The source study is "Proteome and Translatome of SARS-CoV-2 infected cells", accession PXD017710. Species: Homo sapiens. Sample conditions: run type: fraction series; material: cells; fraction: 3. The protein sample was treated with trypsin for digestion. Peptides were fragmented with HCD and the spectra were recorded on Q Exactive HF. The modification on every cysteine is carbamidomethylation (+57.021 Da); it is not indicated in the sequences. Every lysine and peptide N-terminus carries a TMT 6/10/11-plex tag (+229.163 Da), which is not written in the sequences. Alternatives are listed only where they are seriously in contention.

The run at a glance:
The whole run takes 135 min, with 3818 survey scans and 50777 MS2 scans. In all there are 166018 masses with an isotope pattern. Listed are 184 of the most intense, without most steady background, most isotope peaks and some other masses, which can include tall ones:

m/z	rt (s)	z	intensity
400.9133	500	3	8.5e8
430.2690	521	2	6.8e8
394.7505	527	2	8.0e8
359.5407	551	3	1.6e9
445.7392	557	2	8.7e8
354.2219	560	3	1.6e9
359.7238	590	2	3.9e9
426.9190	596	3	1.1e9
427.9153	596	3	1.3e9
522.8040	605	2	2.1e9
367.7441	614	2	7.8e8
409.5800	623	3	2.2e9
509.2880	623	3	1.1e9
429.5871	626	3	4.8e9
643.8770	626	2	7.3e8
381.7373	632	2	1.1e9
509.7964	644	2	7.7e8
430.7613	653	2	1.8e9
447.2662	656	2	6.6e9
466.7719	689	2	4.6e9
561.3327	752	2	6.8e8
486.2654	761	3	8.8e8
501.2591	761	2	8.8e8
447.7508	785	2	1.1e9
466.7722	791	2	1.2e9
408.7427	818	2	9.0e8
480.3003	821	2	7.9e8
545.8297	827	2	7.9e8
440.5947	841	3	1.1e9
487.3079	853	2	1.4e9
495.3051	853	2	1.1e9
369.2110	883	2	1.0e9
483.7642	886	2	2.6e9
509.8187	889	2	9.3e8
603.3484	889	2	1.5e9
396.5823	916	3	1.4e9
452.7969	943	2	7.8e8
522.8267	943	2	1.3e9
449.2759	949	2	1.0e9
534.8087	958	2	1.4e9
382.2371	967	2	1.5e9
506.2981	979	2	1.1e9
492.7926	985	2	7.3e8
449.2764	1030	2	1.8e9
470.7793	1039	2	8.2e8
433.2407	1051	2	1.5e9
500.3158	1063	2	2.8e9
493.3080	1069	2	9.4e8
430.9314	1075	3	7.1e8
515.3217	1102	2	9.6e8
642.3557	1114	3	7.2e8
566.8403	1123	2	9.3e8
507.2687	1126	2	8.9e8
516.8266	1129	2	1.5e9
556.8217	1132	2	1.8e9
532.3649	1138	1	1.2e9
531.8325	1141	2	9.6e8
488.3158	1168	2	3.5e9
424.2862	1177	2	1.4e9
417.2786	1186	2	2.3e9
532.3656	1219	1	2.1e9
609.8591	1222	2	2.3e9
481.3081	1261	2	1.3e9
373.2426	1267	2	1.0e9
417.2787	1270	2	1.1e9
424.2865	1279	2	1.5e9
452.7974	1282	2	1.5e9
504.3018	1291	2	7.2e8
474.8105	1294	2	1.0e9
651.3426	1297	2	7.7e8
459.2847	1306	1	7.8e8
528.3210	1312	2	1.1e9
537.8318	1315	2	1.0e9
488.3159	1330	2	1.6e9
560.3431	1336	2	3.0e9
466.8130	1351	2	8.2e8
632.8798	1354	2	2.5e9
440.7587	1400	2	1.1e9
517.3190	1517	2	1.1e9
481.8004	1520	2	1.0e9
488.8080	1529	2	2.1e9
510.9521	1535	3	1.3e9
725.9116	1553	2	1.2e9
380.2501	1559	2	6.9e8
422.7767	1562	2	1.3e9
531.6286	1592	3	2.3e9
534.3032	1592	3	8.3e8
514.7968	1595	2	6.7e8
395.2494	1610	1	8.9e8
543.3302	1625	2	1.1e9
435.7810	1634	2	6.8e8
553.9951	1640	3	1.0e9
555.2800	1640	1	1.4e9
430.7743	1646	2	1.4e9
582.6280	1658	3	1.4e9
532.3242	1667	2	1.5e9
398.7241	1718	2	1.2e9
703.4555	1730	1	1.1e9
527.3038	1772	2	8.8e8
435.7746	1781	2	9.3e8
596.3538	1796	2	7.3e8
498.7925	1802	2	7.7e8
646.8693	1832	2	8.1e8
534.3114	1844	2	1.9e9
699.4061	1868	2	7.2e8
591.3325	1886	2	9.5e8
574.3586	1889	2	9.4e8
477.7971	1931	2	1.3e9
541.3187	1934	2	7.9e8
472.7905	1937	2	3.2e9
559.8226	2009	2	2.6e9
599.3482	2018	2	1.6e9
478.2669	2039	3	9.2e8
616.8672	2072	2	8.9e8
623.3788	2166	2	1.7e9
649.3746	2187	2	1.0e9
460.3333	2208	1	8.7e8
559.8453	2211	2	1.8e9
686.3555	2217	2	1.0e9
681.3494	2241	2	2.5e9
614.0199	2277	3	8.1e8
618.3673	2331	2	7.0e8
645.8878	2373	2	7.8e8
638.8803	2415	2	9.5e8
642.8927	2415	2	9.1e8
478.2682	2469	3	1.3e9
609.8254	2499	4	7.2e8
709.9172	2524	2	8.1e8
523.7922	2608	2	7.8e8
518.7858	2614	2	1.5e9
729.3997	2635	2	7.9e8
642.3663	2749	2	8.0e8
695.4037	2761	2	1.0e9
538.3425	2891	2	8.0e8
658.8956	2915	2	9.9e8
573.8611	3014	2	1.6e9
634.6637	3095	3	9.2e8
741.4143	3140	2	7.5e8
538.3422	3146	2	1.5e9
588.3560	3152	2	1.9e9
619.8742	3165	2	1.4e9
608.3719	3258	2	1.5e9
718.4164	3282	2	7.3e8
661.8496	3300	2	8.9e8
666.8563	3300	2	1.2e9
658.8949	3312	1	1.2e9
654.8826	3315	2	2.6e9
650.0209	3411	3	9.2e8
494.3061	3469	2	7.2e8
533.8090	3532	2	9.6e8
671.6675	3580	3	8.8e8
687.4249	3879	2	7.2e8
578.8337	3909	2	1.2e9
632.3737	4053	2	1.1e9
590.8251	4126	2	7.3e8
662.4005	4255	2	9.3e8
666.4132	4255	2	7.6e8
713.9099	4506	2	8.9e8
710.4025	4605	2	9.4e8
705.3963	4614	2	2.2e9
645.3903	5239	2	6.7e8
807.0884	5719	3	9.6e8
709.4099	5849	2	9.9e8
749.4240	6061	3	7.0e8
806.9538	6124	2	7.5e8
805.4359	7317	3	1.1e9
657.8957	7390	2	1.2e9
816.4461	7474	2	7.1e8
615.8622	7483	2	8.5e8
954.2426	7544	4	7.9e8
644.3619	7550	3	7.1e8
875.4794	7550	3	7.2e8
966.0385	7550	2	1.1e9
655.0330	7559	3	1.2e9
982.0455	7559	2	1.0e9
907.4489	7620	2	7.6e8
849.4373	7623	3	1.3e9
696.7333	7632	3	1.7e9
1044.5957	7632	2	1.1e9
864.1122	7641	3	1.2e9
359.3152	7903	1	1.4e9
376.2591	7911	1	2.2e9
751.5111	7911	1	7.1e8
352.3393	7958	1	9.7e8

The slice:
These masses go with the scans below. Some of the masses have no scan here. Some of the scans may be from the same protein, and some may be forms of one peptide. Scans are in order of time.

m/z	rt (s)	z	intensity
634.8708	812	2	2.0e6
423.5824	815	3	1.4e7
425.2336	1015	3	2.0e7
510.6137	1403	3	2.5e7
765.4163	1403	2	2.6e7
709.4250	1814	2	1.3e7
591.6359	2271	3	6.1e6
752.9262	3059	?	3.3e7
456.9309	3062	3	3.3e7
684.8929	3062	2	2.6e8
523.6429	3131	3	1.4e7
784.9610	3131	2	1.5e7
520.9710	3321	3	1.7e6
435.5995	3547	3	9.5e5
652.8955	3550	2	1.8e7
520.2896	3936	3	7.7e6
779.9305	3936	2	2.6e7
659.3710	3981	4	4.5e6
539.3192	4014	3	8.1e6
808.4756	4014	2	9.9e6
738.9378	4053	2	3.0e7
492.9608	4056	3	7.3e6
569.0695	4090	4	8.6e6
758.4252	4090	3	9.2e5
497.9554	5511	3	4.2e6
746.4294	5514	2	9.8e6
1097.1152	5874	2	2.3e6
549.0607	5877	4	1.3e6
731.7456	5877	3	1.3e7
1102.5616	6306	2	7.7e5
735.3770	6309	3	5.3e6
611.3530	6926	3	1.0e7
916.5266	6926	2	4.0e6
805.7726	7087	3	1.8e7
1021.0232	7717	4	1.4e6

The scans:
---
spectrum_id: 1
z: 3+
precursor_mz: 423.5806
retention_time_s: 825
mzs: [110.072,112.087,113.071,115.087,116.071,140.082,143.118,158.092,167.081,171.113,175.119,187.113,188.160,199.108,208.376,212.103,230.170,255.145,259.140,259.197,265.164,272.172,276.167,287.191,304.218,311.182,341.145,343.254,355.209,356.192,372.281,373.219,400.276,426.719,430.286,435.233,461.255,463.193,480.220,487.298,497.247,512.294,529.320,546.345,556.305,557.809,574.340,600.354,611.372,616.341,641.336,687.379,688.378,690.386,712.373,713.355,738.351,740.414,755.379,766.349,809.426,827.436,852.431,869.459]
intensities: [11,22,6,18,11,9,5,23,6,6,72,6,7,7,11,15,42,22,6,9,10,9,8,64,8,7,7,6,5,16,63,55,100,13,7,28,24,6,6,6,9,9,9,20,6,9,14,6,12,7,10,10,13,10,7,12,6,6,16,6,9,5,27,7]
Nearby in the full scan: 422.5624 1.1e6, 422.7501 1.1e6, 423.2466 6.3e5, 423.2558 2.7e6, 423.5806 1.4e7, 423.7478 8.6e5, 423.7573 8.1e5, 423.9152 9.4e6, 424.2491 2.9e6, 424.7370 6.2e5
Fragment assignments: 175.119 y1, 276.167 y2, 373.219 y3, 187.113 y3++, 529.320 y4, 265.164 y4++, 869.459 y7, 435.233 y7++, 287.191 b1, 400.276 b2, 611.372 b4, 740.414 b5, 158.092 y1-NH3, 259.140 y2-NH3, 355.209 y3-H2O, 356.192 y3-NH3, 512.294 y4-NH3, 641.336 y5-NH3, 755.379 y6-NH3, 852.431 y7-NH3, 426.719 y7-NH3++, 259.197 a1, 372.281 a2, 171.113 int PT-CO, 199.108 int PT, 212.103 int PN, 341.145 int PNE, 497.247 int PNER, 112.087 imm. R-NH3, 230.170 intact tag
Top hit: GIPNERPTR - very strong
Source protein: Enhancer of mRNA-decapping protein 3 (EDC3, Q96F86)

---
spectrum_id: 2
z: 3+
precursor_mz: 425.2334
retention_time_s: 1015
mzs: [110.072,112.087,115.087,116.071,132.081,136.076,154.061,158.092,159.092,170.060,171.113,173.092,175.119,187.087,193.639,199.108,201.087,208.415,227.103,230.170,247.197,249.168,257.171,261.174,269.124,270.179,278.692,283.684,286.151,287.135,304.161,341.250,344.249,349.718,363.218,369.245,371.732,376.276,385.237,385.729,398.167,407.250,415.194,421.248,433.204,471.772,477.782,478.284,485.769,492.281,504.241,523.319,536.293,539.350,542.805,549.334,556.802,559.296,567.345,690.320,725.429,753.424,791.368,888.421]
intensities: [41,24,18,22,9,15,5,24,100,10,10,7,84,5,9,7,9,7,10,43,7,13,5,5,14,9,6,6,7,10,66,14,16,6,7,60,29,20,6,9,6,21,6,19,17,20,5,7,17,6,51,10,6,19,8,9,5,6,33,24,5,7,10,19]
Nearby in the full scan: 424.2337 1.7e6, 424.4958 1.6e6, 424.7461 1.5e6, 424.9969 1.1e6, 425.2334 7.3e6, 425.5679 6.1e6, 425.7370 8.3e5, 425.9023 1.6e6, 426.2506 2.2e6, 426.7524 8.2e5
Fragment assignments: 175.119 y1, 304.161 y2, 433.204 y3, 504.241 y4, 690.320 y5, 791.368 y6, 888.421 y7, 193.639 b1++, 385.729 b4++, 421.248 b5++, 485.769 b6++, 158.092 y1-NH3, 286.151 y2-H2O, 287.135 y2-NH3, 415.194 y3-H2O, 567.345 b3-NH3, 283.684 b3-H2O++, 753.424 b4-NH3, 171.113 int PT-CO, 173.092 int AE-CO, 199.108 int PT, 201.087 int AE, 112.087 imm. R-NH3, 159.092 imm. W, 230.170 intact tag
Top hit: RPTWAEER - very strong
Source protein: Protein LSM14 homolog A (LSM14A, Q8ND56)

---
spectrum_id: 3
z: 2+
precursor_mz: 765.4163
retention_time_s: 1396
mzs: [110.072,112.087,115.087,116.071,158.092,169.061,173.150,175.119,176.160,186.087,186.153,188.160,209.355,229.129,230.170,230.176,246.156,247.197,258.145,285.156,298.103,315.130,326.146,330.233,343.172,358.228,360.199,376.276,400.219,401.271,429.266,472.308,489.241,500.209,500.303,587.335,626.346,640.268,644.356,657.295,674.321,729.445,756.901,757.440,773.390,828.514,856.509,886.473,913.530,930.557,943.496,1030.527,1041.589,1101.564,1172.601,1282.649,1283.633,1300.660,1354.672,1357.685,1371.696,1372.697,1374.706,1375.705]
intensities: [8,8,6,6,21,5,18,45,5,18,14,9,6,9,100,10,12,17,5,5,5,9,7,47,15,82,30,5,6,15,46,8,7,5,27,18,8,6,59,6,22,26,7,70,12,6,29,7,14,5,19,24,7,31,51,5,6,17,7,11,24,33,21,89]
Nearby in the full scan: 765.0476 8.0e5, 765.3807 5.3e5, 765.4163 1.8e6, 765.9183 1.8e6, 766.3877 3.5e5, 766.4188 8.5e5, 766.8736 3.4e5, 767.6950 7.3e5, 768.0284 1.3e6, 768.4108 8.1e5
Fragment assignments: 175.119 y1, 246.156 y2, 360.199 y3, 489.241 y4, 674.321 y6, 773.390 y7, 886.473 y8, 943.496 y9, 1030.527 y10, 1101.564 y11, 1172.601 y12, 358.228 b1, 429.266 b2, 500.303 b3, 587.335 b4, 644.356 b5, 757.440 b6, 856.509 b7, 913.530 b8, 1041.589 b9, 158.092 y1-NH3, 229.129 y2-NH3, 343.172 y3-NH3, 657.295 y6-NH3, 626.346 b5-H2O, 330.233 a1, 401.271 a2, 472.308 a3, 729.445 a6, 828.514 a7, 756.901 precursor-NH3++, 186.087 int GQ, 258.145 int SGL, 285.156 int VGQ, 315.130 int GQE, 112.087 imm. R-NH3, 230.170 intact tag
Top hit: QAASGLVGQENAR - very strong
Source protein: RuvB-like 1 (RUVBL1, Q9Y265)

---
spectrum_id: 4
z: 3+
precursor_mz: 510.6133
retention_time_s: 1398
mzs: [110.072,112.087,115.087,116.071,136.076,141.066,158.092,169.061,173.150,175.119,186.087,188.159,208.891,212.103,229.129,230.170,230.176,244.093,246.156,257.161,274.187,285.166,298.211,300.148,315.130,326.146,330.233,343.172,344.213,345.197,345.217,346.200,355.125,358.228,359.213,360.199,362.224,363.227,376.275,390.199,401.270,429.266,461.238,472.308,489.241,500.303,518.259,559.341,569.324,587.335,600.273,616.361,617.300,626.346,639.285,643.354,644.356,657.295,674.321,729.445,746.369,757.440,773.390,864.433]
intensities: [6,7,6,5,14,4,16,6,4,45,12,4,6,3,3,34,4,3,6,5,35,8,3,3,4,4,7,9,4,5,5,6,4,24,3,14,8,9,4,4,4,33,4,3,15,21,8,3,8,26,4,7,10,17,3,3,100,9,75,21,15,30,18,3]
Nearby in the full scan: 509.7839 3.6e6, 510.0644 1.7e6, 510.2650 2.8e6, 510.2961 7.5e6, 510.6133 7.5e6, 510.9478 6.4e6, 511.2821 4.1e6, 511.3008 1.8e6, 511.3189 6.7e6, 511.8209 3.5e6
The same neutral mass as scan 3, at another charge and at about the same time. Shared peaks include scan 3's b5, b6, y1, y2, y3, y4, y6 and y7.
Fragment assignments: 175.119 y1, 246.156 y2, 360.199 y3, 489.241 y4, 617.300 y5, 674.321 y6, 773.390 y7, 358.228 b1, 429.266 b2, 500.303 b3, 587.335 b4, 644.356 b5, 757.440 b6, 158.092 y1-NH3, 229.129 y2-NH3, 343.172 y3-NH3, 600.273 y5-NH3, 300.148 y5-H2O++, 657.295 y6-NH3, 569.324 b4-H2O, 626.346 b5-H2O, 330.233 a1, 401.270 a2, 472.308 a3, 559.341 a4, 616.361 a5, 729.445 a6, 186.087 int GQ, 244.093 int EN, 315.130 int GQE, 112.087 imm. R-NH3, 230.170 intact tag
Top hit: QAASGLVGQENAR - very strong
Source protein: RuvB-like 1 (RUVBL1, Q9Y265)

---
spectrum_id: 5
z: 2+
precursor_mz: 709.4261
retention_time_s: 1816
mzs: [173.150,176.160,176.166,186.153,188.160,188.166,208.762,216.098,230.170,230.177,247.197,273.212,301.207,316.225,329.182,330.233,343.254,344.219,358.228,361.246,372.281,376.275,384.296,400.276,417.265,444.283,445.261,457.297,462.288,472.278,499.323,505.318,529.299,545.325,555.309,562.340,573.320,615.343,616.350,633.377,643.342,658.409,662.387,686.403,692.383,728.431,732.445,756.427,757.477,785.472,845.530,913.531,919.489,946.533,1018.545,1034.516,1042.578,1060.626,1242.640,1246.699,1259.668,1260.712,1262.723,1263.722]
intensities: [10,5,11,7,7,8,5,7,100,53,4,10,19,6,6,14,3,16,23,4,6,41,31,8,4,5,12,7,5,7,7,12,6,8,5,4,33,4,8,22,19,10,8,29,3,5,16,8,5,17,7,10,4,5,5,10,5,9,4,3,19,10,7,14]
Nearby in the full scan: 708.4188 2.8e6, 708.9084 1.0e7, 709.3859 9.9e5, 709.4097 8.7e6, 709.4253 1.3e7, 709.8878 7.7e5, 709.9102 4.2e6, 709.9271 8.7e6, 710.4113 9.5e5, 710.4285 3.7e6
Fragment assignments: 376.275 y1, 505.318 y2, 633.377 y3, 732.445 y4, 845.530 y5, 1060.626 y7, 358.228 b1, 445.261 b2, 573.320 b3, 686.403 b4, 785.472 b5, 913.531 b6, 1042.578 b7, 616.350 y3-NH3, 555.309 b3-H2O, 330.233 a1, 417.265 a2, 545.325 a3, 658.409 a4, 757.477 a5, 329.182 int SQL, 230.170 intact tag
Top hit: QSQLVQEK - very strong
Source protein: Alpha-taxilin (TXLNA, P40222)

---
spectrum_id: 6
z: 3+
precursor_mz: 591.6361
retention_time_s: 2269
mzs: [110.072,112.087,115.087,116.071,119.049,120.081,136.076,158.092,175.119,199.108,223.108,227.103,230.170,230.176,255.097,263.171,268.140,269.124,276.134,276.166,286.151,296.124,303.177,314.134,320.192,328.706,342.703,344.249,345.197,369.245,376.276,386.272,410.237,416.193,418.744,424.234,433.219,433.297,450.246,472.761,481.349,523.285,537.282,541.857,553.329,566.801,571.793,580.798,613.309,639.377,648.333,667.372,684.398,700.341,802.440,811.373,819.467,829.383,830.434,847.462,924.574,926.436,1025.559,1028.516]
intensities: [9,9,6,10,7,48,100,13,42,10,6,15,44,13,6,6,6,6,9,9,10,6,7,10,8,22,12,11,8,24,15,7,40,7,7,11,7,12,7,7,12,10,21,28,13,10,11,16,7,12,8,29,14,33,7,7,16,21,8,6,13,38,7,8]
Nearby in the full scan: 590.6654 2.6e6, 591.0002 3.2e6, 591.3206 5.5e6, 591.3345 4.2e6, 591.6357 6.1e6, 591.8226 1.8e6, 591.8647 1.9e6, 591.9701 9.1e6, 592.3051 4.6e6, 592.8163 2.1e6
Fragment assignments: 175.119 y1, 303.177 y2, 450.246 y3, 613.309 y4, 700.341 y5, 829.383 y6, 926.436 y7, 386.272 b1, 684.398 b4, 342.703 b4++, 847.462 b5, 424.234 b5++, 472.761 b6++, 537.282 b7++, 580.798 b8++, 158.092 y1-NH3, 286.151 y2-NH3, 433.219 y3-NH3, 811.373 y6-H2O, 553.329 b3-NH3, 667.372 b4-NH3, 830.434 b5-NH3, 571.793 b8-H2O++, 819.467 a5, 199.108 int PE-CO, 227.103 int PE, 276.134 int FQ, 296.124 int PES-H2O, 314.134 int PES, 112.087 imm. R-NH3, 120.081 imm. F, 136.076 imm. Y, 230.170 intact tag
Top hit: RPSNYPESYFQR - very strong
Source protein: WASH complex subunit 5 (WASHC5, Q12768)

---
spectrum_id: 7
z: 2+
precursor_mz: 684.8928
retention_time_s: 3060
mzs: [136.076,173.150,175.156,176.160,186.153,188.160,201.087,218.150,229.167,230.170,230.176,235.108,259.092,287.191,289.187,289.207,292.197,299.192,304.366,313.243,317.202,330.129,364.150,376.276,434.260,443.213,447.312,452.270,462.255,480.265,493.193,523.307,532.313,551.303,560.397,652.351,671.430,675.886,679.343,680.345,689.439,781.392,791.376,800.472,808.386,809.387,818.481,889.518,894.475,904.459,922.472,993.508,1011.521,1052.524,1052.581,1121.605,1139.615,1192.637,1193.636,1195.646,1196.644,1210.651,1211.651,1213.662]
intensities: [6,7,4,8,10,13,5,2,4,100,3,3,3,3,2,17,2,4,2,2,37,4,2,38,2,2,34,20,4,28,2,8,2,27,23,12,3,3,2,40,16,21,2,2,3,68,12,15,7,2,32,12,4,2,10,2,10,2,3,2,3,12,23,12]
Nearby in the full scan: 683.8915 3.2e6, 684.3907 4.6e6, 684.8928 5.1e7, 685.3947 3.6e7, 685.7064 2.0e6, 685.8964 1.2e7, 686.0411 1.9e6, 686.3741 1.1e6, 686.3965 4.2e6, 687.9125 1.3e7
Fragment assignments: 376.276 y1, 447.312 y2, 560.397 y3, 689.439 y4, 818.481 y5, 889.518 y6, 1052.581 y7, 317.202 b1, 480.265 b2, 551.303 b3, 680.345 b4, 809.387 b5, 922.472 b6, 993.508 b7, 671.430 y4-H2O, 800.472 y5-H2O, 462.255 b2-H2O, 791.376 b5-H2O, 904.459 b6-H2O, 289.207 a1, 452.270 a2, 523.307 a3, 652.351 a4, 781.392 a5, 894.475 a6, 675.886 precursor-H2O++, 201.087 int AE, 235.108 int YA, 259.092 int EE, 330.129 int AEE, 364.150 int YAE, 443.213 int AEEL, 493.193 int YAEE, 136.076 imm. Y, 230.170 intact tag
Top hit: SYAEELAK - very strong
Source protein: Very-long-chain 3-oxoacyl-CoA reductase (HSD17B12, Q53GQ0)

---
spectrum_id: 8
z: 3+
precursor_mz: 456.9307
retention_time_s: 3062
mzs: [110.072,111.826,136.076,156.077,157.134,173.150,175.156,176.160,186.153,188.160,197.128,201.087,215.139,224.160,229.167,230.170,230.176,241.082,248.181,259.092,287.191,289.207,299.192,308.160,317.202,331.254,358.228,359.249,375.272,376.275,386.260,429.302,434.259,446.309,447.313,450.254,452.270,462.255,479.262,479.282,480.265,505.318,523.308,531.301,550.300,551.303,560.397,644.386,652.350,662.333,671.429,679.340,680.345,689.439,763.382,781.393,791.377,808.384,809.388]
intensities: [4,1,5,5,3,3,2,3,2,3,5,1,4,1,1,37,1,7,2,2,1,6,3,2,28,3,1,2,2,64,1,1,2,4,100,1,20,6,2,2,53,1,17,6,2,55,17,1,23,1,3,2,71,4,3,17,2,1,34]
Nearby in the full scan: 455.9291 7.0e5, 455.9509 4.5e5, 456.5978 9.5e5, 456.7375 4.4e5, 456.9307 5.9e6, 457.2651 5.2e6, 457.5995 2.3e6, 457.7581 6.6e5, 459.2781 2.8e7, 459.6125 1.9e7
Same neutral mass as scan 7, at another charge and at about the same time. Recurring here: that scan's b2, b3, b4, b5, y1, y2, y3 and y4.
Fragment assignments: 376.275 y1, 447.313 y2, 224.160 y2++, 560.397 y3, 689.439 y4, 317.202 b1, 480.265 b2, 551.303 b3, 680.345 b4, 809.388 b5, 359.249 y1-NH3, 429.302 y2-H2O, 671.429 y4-H2O, 462.255 b2-H2O, 662.333 b4-H2O, 791.377 b5-H2O, 289.207 a1, 452.270 a2, 523.308 a3, 652.350 a4, 781.393 a5, 201.087 int AE, 241.082 int EE-H2O, 259.092 int EE, 136.076 imm. Y, 230.170 intact tag
Top hit: SYAEELAK - very strong
Source protein: Very-long-chain 3-oxoacyl-CoA reductase (HSD17B12, Q53GQ0)

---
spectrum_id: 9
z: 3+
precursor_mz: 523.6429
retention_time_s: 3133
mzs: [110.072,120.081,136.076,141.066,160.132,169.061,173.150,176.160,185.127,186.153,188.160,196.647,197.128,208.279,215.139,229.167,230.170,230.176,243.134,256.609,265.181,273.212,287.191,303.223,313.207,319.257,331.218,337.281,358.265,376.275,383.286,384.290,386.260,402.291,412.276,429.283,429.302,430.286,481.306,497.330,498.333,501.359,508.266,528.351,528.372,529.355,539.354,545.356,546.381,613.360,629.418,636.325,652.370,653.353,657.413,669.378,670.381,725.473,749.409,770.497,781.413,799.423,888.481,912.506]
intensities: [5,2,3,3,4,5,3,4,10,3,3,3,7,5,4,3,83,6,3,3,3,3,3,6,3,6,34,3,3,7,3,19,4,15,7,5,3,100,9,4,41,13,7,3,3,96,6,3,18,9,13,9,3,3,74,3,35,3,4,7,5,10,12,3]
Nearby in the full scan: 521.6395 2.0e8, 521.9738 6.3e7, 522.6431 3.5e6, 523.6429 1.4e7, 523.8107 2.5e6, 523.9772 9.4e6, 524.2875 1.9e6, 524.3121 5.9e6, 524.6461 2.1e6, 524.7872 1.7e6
Fragment assignments: 529.355 y4, 265.181 y4++, 657.413 y5, 770.497 y6, 652.370 b4, 799.423 b5, 912.506 b6, 781.413 b5-H2O, 120.081 imm. F
Top hit: FAFGFLQQLLR - weak
Source protein: Ryanodine receptor 1 (RYR1, P21817), if the peptide is right

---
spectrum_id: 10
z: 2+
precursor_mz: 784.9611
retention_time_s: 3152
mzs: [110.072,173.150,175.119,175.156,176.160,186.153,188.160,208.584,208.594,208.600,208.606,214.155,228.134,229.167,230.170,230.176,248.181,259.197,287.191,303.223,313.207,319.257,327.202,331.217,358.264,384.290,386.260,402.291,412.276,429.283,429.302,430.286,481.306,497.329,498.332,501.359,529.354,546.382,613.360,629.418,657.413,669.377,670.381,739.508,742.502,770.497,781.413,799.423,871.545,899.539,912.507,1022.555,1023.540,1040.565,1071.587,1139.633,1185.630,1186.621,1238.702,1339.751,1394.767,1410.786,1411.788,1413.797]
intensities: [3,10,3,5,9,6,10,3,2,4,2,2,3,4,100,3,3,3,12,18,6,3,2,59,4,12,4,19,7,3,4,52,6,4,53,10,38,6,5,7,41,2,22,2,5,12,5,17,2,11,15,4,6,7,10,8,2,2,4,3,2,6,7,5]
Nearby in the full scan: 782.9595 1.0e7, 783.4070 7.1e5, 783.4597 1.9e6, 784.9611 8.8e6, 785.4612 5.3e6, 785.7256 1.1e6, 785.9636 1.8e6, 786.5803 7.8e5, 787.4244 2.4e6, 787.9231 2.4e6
Fragment assignments: 175.119 y1, 529.354 y4, 657.413 y5, 770.497 y6, 799.423 b5, 912.507 b6, 1040.565 b7, 781.413 b5-H2O, 1022.555 b7-H2O, 1023.540 b7-NH3, 230.170 intact tag
Top hit: FAFGFLQQLLR - weak
Source protein: Ryanodine receptor 1 (RYR1, P21817), if the peptide is right

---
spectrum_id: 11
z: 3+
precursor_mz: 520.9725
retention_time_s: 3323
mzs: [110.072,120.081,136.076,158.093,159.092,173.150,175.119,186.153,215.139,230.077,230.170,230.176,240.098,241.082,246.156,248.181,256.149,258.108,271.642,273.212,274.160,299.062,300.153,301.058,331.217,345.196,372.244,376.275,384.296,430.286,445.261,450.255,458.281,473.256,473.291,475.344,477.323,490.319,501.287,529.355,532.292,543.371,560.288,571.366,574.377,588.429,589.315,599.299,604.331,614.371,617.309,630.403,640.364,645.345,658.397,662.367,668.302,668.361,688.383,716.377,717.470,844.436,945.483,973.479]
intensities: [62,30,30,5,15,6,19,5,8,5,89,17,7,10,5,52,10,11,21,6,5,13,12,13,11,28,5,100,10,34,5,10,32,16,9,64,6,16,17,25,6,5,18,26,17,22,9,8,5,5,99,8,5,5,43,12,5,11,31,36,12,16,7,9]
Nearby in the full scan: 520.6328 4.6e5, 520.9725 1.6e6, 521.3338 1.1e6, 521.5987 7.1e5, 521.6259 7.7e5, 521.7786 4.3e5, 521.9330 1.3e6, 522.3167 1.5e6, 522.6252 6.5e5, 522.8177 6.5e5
Fragment assignments: 376.275 y1, 475.344 y2, 588.429 y3, 717.470 y4, 345.196 b1, 473.256 b2, 560.288 b3, 617.309 b4, 716.377 b5, 844.436 b6, 973.479 b7, 599.299 b4-H2O, 445.261 a2, 532.292 a3, 589.315 a4, 688.383 a5, 945.483 a7, 230.170 intact tag
Top hit: DQSGVQELVK - very strong
Source protein: Armadillo repeat-containing protein 6 (ARMC6, Q6NXE6)

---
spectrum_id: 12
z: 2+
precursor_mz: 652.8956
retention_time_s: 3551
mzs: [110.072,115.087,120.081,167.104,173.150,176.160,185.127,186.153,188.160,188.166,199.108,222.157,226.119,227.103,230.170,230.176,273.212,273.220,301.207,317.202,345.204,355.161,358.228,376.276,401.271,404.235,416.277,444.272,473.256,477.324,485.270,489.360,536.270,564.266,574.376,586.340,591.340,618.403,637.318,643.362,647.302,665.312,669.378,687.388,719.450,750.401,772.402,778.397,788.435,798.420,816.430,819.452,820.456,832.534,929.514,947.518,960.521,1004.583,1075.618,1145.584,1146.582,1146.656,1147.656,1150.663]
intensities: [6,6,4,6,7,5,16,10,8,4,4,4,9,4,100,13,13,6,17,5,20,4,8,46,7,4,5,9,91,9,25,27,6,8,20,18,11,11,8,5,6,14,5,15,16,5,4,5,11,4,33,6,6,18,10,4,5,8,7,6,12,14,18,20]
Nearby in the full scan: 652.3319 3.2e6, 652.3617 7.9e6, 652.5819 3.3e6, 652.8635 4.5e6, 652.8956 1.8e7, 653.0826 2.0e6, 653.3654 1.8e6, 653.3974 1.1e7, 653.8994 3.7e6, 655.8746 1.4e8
Fragment assignments: 376.276 y1, 489.360 y2, 618.403 y3, 719.450 y4, 832.534 y5, 1004.583 y7, 301.207 b1, 358.228 b2, 473.256 b3, 586.340 b4, 687.388 b5, 816.430 b6, 929.514 b7, 669.378 b5-H2O, 798.420 b6-H2O, 273.212 a1, 788.435 a6, 230.170 intact tag
Top hit: AGDITELK - very strong
Source protein: Enhancer of mRNA-decapping protein 3 (EDC3, Q96F86)

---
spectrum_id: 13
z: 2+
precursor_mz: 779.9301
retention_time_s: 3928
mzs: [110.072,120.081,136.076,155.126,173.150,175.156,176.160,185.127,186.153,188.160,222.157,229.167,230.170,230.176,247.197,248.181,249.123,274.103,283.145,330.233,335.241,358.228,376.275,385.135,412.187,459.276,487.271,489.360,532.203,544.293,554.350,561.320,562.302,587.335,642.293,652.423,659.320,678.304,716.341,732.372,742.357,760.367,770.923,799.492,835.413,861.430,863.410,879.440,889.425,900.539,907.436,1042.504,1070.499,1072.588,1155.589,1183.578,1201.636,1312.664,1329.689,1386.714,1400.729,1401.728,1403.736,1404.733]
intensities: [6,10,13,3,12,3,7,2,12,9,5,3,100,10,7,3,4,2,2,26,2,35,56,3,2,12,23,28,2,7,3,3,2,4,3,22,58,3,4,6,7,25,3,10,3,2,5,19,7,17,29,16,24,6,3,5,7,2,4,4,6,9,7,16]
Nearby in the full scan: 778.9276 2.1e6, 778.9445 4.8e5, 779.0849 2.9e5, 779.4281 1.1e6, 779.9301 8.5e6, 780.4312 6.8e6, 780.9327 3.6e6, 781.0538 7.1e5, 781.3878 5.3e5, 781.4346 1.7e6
Fragment assignments: 376.275 y1, 489.360 y2, 652.423 y3, 799.492 y4, 900.539 y5, 1072.588 y7, 1201.636 y8, 358.228 b1, 487.271 b2, 544.293 b3, 659.320 b4, 760.367 b5, 907.436 b6, 1070.499 b7, 1183.578 b8, 642.293 b4-NH3, 742.357 b5-H2O, 889.425 b6-H2O, 330.233 a1, 459.276 a2, 732.372 a5, 879.440 a6, 1042.504 a7, 1155.589 a8, 770.923 precursor-H2O++, 249.123 int TF, 274.103 int GDT, 412.187 int TFY, 120.081 imm. F, 136.076 imm. Y, 230.170 intact tag
Top hit: QEGDTFYIK - very strong
Source protein: Cellular retinoic acid-binding protein 2 (CRABP2, P29373)

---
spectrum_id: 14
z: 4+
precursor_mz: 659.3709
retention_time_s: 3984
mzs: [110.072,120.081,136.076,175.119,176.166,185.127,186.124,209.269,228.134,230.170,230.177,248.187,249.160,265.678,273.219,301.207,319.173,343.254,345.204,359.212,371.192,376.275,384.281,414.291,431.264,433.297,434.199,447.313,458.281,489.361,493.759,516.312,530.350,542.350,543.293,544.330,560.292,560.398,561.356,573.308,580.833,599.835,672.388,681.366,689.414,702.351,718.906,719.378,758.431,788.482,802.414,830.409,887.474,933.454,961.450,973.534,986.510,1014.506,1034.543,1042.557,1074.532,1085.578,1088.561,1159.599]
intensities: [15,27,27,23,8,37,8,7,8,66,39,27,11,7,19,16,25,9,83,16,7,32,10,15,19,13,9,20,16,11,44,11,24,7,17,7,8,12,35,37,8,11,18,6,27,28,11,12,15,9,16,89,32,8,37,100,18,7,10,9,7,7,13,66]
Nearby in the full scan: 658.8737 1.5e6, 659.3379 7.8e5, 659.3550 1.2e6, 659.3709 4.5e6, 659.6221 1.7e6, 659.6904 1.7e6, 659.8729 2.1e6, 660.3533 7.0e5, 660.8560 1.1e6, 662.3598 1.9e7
Fragment assignments: 175.119 y1, 516.312 y8++, 580.833 y9++, 718.906 y11++, 359.212 b1, 986.510 b7, 493.759 b7++, 1085.578 b8, 543.293 b8++, 599.835 b9++, 681.366 b10++, 136.076 imm. Y, 230.170 intact tag
Top hit: ERVEAGDVIYIEANSGAVKR - strong
Source protein: RuvB-like 1 (RUVBL1, Q9Y265)

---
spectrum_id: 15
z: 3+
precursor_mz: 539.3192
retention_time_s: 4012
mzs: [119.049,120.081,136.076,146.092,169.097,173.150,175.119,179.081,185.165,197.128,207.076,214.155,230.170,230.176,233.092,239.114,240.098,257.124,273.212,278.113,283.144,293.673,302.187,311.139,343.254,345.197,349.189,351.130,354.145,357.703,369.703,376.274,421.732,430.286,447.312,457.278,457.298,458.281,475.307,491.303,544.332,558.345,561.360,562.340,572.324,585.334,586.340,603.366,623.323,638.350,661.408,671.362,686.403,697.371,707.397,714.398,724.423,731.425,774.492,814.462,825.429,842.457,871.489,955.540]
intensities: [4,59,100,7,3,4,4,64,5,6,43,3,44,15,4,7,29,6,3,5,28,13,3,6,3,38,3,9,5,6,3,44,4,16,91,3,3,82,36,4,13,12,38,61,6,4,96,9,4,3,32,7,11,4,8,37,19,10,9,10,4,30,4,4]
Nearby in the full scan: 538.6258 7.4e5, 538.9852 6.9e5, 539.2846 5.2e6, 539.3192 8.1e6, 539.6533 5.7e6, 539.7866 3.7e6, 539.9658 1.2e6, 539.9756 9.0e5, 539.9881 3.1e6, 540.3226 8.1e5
Fragment assignments: 376.274 y1, 447.312 y2, 562.340 y3, 661.408 y4, 774.492 y5, 345.197 b1, 458.281 b2, 586.340 b3, 714.398 b4, 842.457 b5, 955.540 b6, 544.332 y3-H2O, 697.371 b4-NH3, 825.429 b5-NH3, 430.286 a2, 558.345 a3, 686.403 a4, 814.462 a5, 257.124 int QQ, 230.170 intact tag
Top hit: DLQQQLVDAK - very strong
Source protein: Alpha-taxilin (TXLNA, P40222)

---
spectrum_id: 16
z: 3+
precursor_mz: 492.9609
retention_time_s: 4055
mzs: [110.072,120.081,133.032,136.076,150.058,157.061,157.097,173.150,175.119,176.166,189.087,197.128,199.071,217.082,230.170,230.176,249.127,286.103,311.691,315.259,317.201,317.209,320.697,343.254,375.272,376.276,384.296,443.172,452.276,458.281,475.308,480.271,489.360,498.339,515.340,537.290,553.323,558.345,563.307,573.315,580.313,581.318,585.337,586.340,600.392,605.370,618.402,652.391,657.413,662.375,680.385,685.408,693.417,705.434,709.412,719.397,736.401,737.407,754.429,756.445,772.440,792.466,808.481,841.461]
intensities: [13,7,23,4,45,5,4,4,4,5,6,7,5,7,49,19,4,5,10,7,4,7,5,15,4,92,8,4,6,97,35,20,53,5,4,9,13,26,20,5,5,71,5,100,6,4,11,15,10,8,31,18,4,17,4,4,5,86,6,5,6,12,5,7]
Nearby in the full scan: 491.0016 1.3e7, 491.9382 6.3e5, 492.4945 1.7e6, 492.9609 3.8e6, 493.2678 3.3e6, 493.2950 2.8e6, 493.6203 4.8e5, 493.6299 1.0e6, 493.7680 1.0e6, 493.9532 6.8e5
Fragment assignments: 376.276 y1, 489.360 y2, 618.402 y3, 705.434 y4, 792.466 y5, 343.254 b1, 458.281 b2, 586.340 b3, 685.408 b4, 772.440 b5, 600.392 y3-H2O, 754.429 b5-H2O, 841.461 b6-H2O, 315.259 a1, 558.345 a3, 657.413 a4, 189.087 int SE-CO, 199.071 int SE-H2O, 217.082 int SE, 230.170 intact tag
Top hit: LDQVSSEIK - very strong
Source protein: Very-long-chain 3-oxoacyl-CoA reductase (HSD17B12, Q53GQ0)

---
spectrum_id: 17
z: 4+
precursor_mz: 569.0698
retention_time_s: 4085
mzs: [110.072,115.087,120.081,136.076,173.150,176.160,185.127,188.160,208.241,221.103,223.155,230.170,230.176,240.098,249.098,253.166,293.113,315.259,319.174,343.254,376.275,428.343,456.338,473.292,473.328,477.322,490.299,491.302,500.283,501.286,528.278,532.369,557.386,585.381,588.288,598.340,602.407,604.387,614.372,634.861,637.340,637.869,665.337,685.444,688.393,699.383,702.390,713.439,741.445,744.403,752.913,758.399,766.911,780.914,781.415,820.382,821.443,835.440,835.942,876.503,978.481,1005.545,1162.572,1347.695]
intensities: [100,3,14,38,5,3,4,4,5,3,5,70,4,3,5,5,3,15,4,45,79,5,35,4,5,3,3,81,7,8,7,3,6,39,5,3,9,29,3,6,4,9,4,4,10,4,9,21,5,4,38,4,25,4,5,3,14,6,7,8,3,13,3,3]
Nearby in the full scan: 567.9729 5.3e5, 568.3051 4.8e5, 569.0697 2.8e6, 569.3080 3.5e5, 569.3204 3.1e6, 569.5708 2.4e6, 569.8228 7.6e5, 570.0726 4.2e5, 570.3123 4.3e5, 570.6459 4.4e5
Fragment assignments: 376.275 y1, 491.302 y2, 604.387 y3, 741.445 y4, 634.861 y8++, 699.383 y9++, 780.914 y10++, 343.254 b1, 456.338 b2, 585.381 b3, 713.439 b4, 876.503 b5, 1005.545 b6, 637.869 b8++, 702.390 b9++, 766.911 b10++, 835.440 b11++, 473.292 y2-H2O, 835.942 y11-H2O++, 758.399 b10-NH3++, 315.259 a1, 428.343 a2, 557.386 a3, 685.444 a4, 293.113 int YE, 528.278 int ELRE, 110.072 imm. H, 136.076 imm. Y, 230.170 intact tag, 781.415 y10++ 13C
Top hit: LIEQYELREEHIDK - very strong
Source protein: Alpha-taxilin (TXLNA, P40222)

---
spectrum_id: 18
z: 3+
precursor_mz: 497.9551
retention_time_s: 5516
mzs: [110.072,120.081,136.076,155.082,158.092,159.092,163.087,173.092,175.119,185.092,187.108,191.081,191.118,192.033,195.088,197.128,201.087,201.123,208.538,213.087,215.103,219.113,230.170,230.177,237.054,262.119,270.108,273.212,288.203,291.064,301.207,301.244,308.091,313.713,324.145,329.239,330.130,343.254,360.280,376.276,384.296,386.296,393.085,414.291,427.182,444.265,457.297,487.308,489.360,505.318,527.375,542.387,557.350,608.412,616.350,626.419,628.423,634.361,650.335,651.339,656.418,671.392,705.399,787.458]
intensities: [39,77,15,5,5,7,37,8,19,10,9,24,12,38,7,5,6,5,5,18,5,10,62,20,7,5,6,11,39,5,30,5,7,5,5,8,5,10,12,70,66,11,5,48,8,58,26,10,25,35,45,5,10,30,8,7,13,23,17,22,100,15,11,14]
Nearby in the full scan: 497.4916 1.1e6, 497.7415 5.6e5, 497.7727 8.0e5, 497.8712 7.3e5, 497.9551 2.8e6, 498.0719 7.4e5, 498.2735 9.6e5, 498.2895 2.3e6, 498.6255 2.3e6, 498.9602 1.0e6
Fragment assignments: 376.276 y1, 505.318 y2, 634.361 y3, 705.399 y4, 301.207 b1, 414.291 b2, 527.375 b3, 656.418 b4, 787.458 b5, 487.308 y2-H2O, 616.350 y3-H2O, 273.212 a1, 386.296 a2, 628.423 a4, 330.130 int AEE, 230.170 intact tag
Top hit: ALLEMAEEK - very strong
Source protein: Alpha-taxilin (TXLNA, P40222)

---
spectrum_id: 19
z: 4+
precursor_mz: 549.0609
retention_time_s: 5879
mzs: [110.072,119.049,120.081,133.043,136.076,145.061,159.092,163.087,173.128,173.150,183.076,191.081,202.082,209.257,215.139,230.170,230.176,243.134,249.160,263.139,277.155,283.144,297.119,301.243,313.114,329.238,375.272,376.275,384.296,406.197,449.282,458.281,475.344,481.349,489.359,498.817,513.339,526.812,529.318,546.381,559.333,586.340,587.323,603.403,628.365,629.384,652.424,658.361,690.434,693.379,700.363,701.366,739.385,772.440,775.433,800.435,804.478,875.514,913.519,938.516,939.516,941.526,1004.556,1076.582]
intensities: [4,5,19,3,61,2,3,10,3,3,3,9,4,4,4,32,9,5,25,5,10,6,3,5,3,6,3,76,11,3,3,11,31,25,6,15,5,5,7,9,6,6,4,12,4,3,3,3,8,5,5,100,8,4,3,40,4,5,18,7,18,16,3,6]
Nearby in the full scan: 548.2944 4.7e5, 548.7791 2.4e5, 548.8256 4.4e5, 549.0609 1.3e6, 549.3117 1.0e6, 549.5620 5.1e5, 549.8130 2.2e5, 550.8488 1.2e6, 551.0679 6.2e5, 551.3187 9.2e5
Fragment assignments: 376.275 y1, 475.344 y2, 546.381 y3, 603.403 y4, 690.434 y5, 804.478 y6, 875.514 y7, 1004.556 y8, 329.238 b1, 458.281 b2, 529.318 b3, 586.340 b4, 701.366 b5, 800.435 b6, 913.519 b7, 1076.582 b8, 301.243 a1, 772.440 a6, 145.061 int SG, 202.082 int NS, 215.139 int IE-CO, 243.134 int IE, 249.160 int IY-CO, 277.155 int IY, 406.197 int YIE, 136.076 imm. Y, 230.170 intact tag
Top hit: VEAGDVIYIEANSGAVK - very strong
Source protein: RuvB-like 1 (RUVBL1, Q9Y265)

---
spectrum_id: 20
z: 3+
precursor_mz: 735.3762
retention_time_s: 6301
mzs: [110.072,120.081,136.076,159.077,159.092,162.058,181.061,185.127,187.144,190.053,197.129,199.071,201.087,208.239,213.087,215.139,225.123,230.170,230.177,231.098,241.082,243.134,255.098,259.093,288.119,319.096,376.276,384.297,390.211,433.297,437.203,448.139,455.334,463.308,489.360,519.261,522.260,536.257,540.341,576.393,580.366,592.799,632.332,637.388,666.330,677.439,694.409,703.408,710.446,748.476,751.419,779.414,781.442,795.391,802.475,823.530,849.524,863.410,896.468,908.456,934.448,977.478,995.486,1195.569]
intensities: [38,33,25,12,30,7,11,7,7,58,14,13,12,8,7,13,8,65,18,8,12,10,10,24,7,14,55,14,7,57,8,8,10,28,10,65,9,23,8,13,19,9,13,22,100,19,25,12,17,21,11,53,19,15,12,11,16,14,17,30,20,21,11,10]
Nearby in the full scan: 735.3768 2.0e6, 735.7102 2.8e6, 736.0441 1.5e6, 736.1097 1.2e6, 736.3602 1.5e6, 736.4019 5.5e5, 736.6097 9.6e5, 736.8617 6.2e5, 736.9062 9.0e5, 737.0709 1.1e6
Fragment assignments: 376.276 y1, 433.297 y2, 580.366 y3, 637.388 y4, 694.409 y5, 781.442 y6, 896.468 y7, 519.261 b3, 666.330 b4, 779.414 b5, 908.456 b6, 995.486 b7, 1195.569 b9, 977.478 b7-H2O, 751.419 a5, 159.077 int SA, 201.087 int AE, 215.139 int LE-CO, 225.123 int LE-H2O, 243.134 int LE, 288.119 int ESA, 120.081 imm. F, 230.170 intact tag
Top hit: SSDFLESAELDSGGFGK - very strong
Source protein: Receptor-interacting serine/threonine-protein kinase 1 (RIPK1, Q13546)

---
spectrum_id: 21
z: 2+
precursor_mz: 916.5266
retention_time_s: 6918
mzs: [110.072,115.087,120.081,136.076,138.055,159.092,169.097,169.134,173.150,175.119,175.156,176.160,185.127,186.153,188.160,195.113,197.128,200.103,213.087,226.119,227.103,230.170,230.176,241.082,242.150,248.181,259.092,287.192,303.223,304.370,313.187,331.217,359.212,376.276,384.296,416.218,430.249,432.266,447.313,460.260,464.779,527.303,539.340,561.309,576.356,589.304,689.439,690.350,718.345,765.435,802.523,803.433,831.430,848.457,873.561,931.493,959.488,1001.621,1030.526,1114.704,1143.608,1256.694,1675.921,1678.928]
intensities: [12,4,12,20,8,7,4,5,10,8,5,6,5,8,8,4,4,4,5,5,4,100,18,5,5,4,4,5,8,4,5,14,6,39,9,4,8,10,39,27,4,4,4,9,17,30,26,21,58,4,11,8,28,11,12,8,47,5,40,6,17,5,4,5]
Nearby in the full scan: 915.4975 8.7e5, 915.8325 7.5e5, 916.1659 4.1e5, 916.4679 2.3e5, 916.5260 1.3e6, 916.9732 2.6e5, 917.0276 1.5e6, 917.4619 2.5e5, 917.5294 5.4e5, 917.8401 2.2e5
Fragment assignments: 376.276 y1, 447.313 y2, 576.356 y3, 689.439 y4, 802.523 y5, 873.561 y6, 1001.621 y7, 1114.704 y8, 331.217 b1, 460.260 b2, 589.304 b3, 718.345 b4, 831.430 b5, 959.488 b6, 1030.526 b7, 1143.608 b8, 1256.694 b9, 303.223 a1, 432.266 a2, 561.309 a3, 690.350 a4, 803.433 a5, 931.493 a6, 185.127 int AI, 200.103 int QA, 241.082 int EE-H2O, 242.150 int LQ, 259.092 int EE, 313.187 int LQA, 230.170 intact tag
Top hit: TEEELQAILEAK - very strong
Source protein: Suppressor of SWI4 1 homolog (PPAN, Q9NQ55)

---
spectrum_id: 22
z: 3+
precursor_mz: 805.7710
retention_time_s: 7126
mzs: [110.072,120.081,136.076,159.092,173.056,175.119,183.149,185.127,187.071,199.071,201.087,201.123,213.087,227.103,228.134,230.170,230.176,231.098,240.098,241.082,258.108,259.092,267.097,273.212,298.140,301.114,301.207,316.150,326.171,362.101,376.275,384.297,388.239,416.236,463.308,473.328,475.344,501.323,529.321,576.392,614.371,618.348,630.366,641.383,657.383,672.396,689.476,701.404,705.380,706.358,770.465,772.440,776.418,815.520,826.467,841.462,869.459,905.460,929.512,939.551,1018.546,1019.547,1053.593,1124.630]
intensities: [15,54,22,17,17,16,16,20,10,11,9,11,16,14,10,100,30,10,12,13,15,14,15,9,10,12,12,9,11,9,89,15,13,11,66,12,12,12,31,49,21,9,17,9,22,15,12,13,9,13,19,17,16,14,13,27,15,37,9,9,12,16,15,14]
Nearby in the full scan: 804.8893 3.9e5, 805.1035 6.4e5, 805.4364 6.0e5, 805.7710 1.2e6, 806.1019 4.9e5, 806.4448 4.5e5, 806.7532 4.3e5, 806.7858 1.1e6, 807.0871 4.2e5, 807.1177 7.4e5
Fragment assignments: none made
Top hit: not identified

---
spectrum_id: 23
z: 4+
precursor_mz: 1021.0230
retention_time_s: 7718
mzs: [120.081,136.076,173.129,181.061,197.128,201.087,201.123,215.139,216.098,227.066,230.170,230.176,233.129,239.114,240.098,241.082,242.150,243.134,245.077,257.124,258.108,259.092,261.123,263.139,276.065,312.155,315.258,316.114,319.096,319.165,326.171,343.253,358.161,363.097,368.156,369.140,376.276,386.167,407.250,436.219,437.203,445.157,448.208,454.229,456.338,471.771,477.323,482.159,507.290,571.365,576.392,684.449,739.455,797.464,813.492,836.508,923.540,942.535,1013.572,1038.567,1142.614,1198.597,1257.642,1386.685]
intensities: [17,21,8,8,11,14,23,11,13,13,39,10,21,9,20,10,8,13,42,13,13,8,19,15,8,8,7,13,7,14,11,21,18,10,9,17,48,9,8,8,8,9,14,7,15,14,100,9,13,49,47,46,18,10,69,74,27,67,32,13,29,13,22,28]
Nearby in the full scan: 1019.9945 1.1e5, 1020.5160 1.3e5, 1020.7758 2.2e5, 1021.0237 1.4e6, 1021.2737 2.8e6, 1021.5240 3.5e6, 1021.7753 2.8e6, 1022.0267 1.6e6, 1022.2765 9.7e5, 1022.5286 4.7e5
Fragment assignments: 376.276 y1, 477.323 y2, 576.392 y3, 739.455 y4, 836.508 y5, 923.540 y6, 1038.567 y7, 1198.597 y8, 343.253 b1, 456.338 b2, 571.365 b3, 684.449 b4, 813.492 b5, 942.535 b6, 1013.572 b7, 1142.614 b8, 1257.642 b9, 1386.685 b10, 315.258 a1, 173.129 int TV-CO, 197.128 int IT-H2O, 201.087 int EA, 201.123 int TV, 215.139 int IT, 216.098 int SQ, 227.066 int ED-H2O, 233.129 int PY-CO, 240.098 int QE-H2O, 241.082 int EE-H2O, 242.150 int IQ, 243.134 int LE, 245.077 int ED, 257.124 int QQ, 258.108 int QE, 259.092 int EE, 261.123 int PY, 263.139 int YV, 276.065 int CD, 316.114 int AED, 358.161 int DLE, 363.097 int CDS, 368.156 int QQE-H2O, 386.167 int QQE, 445.157 int EAED, 136.076 imm. Y, 230.170 intact tag
Top hit: IIDLEEAEDEIEDIQQEITVLSQCDSPYVTK - very strong
Source protein: Serine/threonine-protein kinase 24 (STK24, Q9Y6E0)

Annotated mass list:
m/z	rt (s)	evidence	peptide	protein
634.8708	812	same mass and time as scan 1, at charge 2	GIPNERPTR	EDC3
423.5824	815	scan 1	GIPNERPTR	EDC3
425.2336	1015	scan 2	RPTWAEER	LSM14A
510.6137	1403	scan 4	QAASGLVGQENAR	RUVBL1
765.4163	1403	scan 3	QAASGLVGQENAR	RUVBL1
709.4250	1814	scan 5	QSQLVQEK	TXLNA
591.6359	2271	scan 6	RPSNYPESYFQR	WASHC5
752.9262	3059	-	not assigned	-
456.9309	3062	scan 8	SYAEELAK	HSD17B12
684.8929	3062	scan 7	SYAEELAK	HSD17B12
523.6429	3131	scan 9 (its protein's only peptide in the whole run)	FAFGFLQQLLR (uncertain)	RYR1, if the peptide is right (rests on one peptide)
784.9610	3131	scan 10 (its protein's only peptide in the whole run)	FAFGFLQQLLR (only a guess)	RYR1, if the peptide is right (rests on one peptide)
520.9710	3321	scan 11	DQSGVQELVK	ARMC6
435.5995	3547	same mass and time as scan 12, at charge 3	AGDITELK	EDC3
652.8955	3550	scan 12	AGDITELK	EDC3
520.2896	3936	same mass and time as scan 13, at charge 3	QEGDTFYIK	CRABP2
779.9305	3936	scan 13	QEGDTFYIK	CRABP2
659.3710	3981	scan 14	ERVEAGDVIYIEANSGAVKR	RUVBL1
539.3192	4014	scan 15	DLQQQLVDAK	TXLNA
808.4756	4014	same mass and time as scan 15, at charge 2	DLQQQLVDAK	TXLNA
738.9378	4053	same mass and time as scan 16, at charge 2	LDQVSSEIK	HSD17B12
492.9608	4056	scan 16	LDQVSSEIK	HSD17B12
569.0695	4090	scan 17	LIEQYELREEHIDK	TXLNA
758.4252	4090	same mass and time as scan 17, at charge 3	LIEQYELREEHIDK	TXLNA
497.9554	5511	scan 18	ALLEMAEEK	TXLNA
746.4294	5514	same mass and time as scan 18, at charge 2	ALLEMAEEK	TXLNA
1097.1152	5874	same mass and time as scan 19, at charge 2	VEAGDVIYIEANSGAVK	RUVBL1
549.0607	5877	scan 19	VEAGDVIYIEANSGAVK	RUVBL1
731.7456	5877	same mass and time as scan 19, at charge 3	VEAGDVIYIEANSGAVK	RUVBL1
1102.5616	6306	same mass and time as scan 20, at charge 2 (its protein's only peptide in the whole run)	SSDFLESAELDSGGFGK	RIPK1 (rests on one peptide)
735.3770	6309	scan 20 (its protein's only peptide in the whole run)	SSDFLESAELDSGGFGK	RIPK1 (rests on one peptide)
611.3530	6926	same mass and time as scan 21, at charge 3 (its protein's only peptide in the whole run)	TEEELQAILEAK	PPAN (rests on one peptide)
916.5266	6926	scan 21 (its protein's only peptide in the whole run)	TEEELQAILEAK	PPAN (rests on one peptide)
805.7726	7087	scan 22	not assigned	-
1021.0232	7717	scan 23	IIDLEEAEDEIEDIQQEITVLSQCDSPYVTK	STK24

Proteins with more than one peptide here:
- Scans 1 and 12: 2 peptides of Enhancer of mRNA-decapping protein 3 (EDC3, Q96F86). These scans cover residues 56-63 and 235-243 of its 508 residues.
- Scans 3, 4, 14 and 19: 3 peptides of RuvB-like 1 (RUVBL1, Q9Y265). These scans cover residues 34-46 and 183-202 of its 456 residues.
- Scans 5, 15, 17 and 18: 4 peptides of Alpha-taxilin (TXLNA, P40222). These scans cover residues 217-224, 312-325, 331-340 and 442-450 of its 546 residues.
- Scans 7, 8 and 16: 2 peptides of Very-long-chain 3-oxoacyl-CoA reductase (HSD17B12, Q53GQ0). These scans cover residues 65-72 and 87-95 of its 312 residues.